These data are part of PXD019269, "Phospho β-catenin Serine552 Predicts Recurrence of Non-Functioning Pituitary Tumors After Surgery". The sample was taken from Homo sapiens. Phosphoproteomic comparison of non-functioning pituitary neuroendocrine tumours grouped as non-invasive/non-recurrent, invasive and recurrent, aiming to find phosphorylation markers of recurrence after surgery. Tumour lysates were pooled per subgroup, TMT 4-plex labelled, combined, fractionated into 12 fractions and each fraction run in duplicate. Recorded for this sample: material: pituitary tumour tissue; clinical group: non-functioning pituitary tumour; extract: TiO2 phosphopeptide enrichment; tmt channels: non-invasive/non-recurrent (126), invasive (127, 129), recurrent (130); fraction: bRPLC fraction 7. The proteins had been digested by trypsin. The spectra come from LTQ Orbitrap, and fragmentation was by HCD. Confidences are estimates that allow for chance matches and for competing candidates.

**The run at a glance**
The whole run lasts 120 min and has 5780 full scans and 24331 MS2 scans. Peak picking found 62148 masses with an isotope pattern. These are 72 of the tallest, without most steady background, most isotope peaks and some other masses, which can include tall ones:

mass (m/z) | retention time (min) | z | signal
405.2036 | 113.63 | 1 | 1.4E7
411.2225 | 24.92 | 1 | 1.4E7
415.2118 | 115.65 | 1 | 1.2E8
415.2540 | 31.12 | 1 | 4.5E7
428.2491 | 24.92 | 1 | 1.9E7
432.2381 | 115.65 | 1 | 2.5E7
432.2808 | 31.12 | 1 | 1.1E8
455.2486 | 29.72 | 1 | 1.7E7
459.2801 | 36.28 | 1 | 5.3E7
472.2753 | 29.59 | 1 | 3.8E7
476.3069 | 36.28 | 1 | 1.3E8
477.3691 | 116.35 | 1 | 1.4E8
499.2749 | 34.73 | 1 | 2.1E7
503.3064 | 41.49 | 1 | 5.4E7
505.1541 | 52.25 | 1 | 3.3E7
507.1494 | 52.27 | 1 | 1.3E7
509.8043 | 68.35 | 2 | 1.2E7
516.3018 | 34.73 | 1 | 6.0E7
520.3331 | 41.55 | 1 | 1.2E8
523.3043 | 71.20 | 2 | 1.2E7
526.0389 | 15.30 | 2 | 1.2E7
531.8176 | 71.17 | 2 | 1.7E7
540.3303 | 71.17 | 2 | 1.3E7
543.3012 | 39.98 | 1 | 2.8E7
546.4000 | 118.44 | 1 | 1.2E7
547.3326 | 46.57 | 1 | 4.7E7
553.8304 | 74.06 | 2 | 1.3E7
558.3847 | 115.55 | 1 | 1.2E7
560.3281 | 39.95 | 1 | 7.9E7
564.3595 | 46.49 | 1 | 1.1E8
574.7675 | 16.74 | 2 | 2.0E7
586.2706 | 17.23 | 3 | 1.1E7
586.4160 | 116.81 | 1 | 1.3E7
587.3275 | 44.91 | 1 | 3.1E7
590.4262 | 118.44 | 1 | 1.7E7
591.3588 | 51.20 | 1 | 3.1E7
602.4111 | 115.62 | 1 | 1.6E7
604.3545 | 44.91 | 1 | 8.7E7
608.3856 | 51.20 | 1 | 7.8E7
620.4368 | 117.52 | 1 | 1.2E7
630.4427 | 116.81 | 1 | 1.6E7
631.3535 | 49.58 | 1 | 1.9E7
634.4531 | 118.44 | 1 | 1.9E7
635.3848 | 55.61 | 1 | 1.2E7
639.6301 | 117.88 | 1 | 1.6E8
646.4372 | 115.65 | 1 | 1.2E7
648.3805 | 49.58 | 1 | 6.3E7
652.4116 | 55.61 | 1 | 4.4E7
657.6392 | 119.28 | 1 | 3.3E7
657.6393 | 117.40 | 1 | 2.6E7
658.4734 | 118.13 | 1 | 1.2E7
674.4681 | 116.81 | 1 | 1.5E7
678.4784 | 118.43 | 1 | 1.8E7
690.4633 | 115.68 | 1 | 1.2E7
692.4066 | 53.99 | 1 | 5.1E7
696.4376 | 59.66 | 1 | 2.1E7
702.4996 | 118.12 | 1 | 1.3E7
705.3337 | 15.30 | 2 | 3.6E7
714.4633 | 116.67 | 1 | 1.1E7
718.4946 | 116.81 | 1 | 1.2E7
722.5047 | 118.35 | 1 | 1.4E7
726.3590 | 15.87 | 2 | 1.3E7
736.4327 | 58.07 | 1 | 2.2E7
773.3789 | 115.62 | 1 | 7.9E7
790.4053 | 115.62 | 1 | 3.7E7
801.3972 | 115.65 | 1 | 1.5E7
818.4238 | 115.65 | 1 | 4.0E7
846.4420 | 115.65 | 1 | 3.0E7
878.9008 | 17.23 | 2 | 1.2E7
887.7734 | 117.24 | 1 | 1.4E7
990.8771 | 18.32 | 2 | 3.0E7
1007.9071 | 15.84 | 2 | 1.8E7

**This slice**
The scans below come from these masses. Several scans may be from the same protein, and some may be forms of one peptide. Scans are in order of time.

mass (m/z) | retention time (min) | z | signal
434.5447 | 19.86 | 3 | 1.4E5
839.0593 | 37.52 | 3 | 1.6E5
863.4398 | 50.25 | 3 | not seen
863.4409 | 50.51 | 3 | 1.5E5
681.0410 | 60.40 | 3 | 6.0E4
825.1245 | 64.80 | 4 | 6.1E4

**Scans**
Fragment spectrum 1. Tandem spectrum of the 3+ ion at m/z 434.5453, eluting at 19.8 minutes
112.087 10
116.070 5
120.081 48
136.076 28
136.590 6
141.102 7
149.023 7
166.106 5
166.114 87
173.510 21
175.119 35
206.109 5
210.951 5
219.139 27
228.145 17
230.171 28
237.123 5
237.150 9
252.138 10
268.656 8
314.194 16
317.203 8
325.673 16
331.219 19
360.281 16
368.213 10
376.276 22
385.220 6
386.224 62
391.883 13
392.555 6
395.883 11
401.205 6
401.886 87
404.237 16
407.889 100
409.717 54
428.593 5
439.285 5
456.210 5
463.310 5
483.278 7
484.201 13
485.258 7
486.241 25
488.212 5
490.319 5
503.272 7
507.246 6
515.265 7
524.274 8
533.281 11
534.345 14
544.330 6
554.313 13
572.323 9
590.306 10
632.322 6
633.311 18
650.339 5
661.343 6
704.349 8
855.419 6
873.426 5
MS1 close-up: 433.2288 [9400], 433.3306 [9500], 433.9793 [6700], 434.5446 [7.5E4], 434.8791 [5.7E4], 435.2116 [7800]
Peptide matches:
1) (tmt)-SS(ph)PAFGDRR (confidence 98%)
Protein: Delta-aminolevulinic acid dehydratase (ALAD, P13716)
Assignments:
- immonium R-NH3, 112.087
- immonium F, 120.081
- y2++, 166.114
- y1, 175.119
- whole tag, 230.171
- y4++, 252.138
- y2-NH3, 314.194
- b1, 317.203
- y5++, 325.673
- y2, 331.219
- b2-H3PO4, 386.224
- y7-NH3++, 401.205
- precursor-H3PO4+++, 401.886
- y7++, 409.717
- a2, 456.210
- b3-H3PO4, 483.278
- b2, 484.201
- y4-H2O, 485.258
- y4-NH3, 486.241
- PAFGD internal, 488.212
- y4, 503.272
- b8-H3PO4++, 515.265
- b4-H3PO4, 554.313
- y5-H2O, 632.322
- y5-NH3, 633.311
- y5, 650.339
- y6-NH3, 704.349
- b7-H3PO4, 873.426

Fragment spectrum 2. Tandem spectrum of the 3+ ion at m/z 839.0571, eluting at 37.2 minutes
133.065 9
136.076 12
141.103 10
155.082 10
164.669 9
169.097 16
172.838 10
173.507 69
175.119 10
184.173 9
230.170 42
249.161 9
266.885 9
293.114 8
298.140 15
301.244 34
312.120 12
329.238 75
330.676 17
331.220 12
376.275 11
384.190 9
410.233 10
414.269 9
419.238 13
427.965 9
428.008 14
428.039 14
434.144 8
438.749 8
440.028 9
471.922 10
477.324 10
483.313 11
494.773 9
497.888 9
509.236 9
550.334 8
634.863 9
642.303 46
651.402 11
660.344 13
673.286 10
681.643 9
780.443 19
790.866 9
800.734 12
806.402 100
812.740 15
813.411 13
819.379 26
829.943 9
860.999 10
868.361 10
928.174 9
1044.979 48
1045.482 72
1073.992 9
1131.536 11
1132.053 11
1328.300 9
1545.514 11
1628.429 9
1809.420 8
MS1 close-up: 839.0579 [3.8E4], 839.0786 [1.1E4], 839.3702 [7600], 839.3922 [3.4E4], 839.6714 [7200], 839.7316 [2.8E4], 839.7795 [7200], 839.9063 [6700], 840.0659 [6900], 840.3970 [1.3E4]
Peptide matches:
1) (tmt)-VPGPAEGPAEPAAEAS(ph)DEAERR (confidence 90%)
Protein: Transmembrane protein 132A (TMEM132A, Q24JP5)
Assignments:
- PA-CO internal, 141.103
- PG internal, 155.082
- PA internal, 169.097
- y1, 175.119
- whole tag, 230.170
- PAE internal, 298.140
- a1, 301.244
- b1, 329.238
- y5++, 330.676
- y2, 331.220
- b3, 483.313
- PGPAEG internal, 509.236
- y12-H3PO4++, 642.303
- b5, 651.402
- y5, 660.344
- b6, 780.443
- y15-H3PO4++, 790.866
- precursor-H3PO4+++, 806.402
- y16-H3PO4++, 819.379
- y16++, 868.361
- y21-H3PO4++, 1044.979
- y21-H3PO4++ 13C, 1045.482

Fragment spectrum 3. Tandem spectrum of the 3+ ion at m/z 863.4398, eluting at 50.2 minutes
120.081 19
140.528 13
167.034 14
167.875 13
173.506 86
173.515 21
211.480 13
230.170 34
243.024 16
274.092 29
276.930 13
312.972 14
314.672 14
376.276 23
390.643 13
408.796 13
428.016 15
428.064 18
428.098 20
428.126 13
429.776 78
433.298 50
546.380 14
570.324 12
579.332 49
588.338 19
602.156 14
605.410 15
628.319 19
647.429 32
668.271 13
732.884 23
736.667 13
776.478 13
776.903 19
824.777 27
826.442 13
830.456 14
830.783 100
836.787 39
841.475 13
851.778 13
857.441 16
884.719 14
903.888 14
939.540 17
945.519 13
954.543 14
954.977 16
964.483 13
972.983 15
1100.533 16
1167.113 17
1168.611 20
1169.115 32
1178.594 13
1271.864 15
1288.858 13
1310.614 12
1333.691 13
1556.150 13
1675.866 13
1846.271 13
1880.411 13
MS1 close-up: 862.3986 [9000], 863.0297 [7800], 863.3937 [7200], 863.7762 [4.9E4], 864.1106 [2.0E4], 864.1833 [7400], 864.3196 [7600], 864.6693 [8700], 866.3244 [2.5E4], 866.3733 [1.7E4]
Peptide matches:
1) (tmt)-TTK(tmt)S(ph)PSDSGYSYETIGK(tmt) (confidence 85%)
2) (tmt)-T(ph)TK(tmt)SPSDSGYSYETIGK(tmt) (confidence 10%)
Protein: Microtubule-associated protein 1B (MAP1B, P46821)
Assignments for the leading candidate:
- whole tag, 230.170
- y1, 376.276
- b4-H3PO4++, 429.776
- y2, 433.298
- y3, 546.380
- b7-H3PO4++, 579.332
- b7++, 628.319
- y4, 647.429
- b10-H3PO4++, 732.884
- y5, 776.478
- precursor-H3PO4+++, 830.783
- precursor-H2O+++, 857.441
- y6, 939.540
- b14-H3PO4++, 972.983
- y10, 1333.691

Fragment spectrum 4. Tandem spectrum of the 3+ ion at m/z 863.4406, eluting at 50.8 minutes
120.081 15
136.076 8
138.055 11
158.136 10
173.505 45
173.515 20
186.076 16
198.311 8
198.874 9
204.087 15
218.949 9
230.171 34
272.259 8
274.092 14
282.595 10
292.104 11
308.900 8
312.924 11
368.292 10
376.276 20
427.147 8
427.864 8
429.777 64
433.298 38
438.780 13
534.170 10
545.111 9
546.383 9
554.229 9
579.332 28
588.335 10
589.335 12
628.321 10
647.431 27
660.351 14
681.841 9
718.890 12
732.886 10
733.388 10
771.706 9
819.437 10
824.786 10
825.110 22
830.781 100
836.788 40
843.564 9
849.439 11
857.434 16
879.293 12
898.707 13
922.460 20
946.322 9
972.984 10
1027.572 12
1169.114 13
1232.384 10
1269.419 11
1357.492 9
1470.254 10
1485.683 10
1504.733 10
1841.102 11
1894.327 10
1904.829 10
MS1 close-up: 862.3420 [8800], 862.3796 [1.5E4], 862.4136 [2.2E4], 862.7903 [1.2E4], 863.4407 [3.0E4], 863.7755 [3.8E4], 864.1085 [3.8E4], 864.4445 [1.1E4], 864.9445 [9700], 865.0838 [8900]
The same precursor as scan 3. Shared peaks include that scan's b7++, y1, y2, y3 and y4.
Peptide matches:
1) (tmt)-TTK(tmt)S(ph)PSDSGYSYETIGK(tmt) (confidence 75%)
2) (tmt)-TTK(tmt)SPS(ph)DSGYSYETIGK(tmt) (confidence 5%)
3) (tmt)-T(ph)TK(tmt)SPSDSGYSYETIGK(tmt) (confidence 5%)
Protein: Microtubule-associated protein 1B (MAP1B, P46821)
Assignments for the leading candidate:
- immonium Y, 136.076
- whole tag, 230.171
- y1, 376.276
- b4-H3PO4++, 429.777
- y2, 433.298
- y3, 546.383
- b7-H3PO4++, 579.332
- b7++, 628.321
- y4, 647.431
- b10-H3PO4++, 732.886
- b10-H3PO4++ 13C, 733.388
- precursor-H3PO4+++, 830.781
- precursor-H2O+++, 857.434
- b13-H3PO4++, 922.460
- b14-H3PO4++, 972.984

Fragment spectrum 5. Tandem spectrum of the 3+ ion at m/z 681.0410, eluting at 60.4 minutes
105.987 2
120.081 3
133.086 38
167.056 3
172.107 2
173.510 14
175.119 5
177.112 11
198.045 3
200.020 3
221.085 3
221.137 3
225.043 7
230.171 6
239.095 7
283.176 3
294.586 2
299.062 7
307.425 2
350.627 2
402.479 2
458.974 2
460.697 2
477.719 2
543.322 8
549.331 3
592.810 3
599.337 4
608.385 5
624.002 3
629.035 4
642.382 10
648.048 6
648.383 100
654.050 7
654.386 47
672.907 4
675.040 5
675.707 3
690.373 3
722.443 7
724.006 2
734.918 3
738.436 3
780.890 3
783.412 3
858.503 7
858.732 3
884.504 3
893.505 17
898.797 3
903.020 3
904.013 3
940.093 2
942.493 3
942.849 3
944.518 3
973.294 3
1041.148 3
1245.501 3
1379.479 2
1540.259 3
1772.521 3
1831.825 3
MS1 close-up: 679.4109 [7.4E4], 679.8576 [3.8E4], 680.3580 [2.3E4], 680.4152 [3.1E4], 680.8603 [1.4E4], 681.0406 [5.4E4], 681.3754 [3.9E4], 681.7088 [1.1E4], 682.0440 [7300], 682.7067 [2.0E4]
Peptide matches:
1) (tmt)-S(ph)NSVEK(tmt)PVSSILSR (confidence 45%)
2) (tmt)-SNS(ph)VEK(tmt)PVSSILSR (confidence 40%)
Protein: Ena/VASP-like protein (EVL, Q9UI08)
Assignments for the leading candidate:
- y1, 175.119
- whole tag, 230.171
- b6-H3PO4++, 543.322
- b4-H3PO4, 599.337
- y9++, 608.385
- precursor-H3PO4+++, 648.383
- y10++, 672.907
- precursor-H2O+++, 675.040
- b8++, 690.373
- y11++, 722.443
- y8, 858.503

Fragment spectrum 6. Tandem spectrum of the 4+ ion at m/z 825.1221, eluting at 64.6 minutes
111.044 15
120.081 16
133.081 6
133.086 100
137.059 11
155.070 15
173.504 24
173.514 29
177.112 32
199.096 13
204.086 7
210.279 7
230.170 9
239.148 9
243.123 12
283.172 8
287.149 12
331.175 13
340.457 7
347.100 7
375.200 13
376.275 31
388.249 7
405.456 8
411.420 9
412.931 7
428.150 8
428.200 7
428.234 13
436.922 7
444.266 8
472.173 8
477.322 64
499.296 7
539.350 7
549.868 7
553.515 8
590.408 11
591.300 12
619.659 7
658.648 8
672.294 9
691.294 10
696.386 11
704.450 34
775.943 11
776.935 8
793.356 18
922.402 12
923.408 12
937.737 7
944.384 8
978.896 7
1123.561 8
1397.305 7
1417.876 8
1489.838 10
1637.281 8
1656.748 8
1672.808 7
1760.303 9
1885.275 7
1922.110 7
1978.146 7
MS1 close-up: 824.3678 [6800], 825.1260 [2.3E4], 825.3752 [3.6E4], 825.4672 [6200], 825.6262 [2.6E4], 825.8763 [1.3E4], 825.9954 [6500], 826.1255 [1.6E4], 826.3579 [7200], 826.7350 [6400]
Peptide matches:
1) (tmt)-DVM(ox)SDETNNEETES(ph)PSQEFVNITK(tmt) (confidence 70%)
2) (tmt)-DVM(ox)SDETNNEET(ph)ESPSQEFVNITK(tmt) (confidence 10%)
3) (tmt)-DVM(ox)SDET(ph)NNEETESPSQEFVNITK(tmt) (confidence 10%)
Protein: Microtubule-associated protein 1B (MAP1B, P46821)
Assignments for the leading candidate:
- immonium F, 120.081
- whole tag, 230.170
- y1, 376.275
- b2, 444.266
- y2, 477.322
- y3, 590.408
- b3, 591.300
- y10++, 696.386
- y4, 704.450
- b5, 793.356
- b6, 922.402
- b6 13C, 923.408

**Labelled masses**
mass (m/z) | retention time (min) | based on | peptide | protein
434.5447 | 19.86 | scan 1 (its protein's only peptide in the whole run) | (tmt)-SS(ph)PAFGDRR | ALAD (rests on one peptide)
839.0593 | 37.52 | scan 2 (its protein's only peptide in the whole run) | (tmt)-VPGPAEGPAEPAAEAS(ph)DEAERR | TMEM132A (rests on one peptide)
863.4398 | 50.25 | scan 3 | (tmt)-TTK(tmt)S(ph)PSDSGYSYETIGK(tmt) (site uncertain) | MAP1B
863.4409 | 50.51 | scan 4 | (tmt)-TTK(tmt)S(ph)PSDSGYSYETIGK(tmt) (site uncertain) | MAP1B
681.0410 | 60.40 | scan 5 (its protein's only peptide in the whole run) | (tmt)-S(ph)NSVEK(tmt)PVSSILSR (site uncertain) | EVL (rests on one peptide)
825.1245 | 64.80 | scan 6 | (tmt)-DVM(ox)SDETNNEETES(ph)PSQEFVNITK(tmt) (site uncertain) | MAP1B

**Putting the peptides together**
- Scans 3, 4 and 6: 2 peptides of Microtubule-associated protein 1B (MAP1B, P46821). These scans cover residues 1141-1164 and 1912-1928 of its 2468 residues.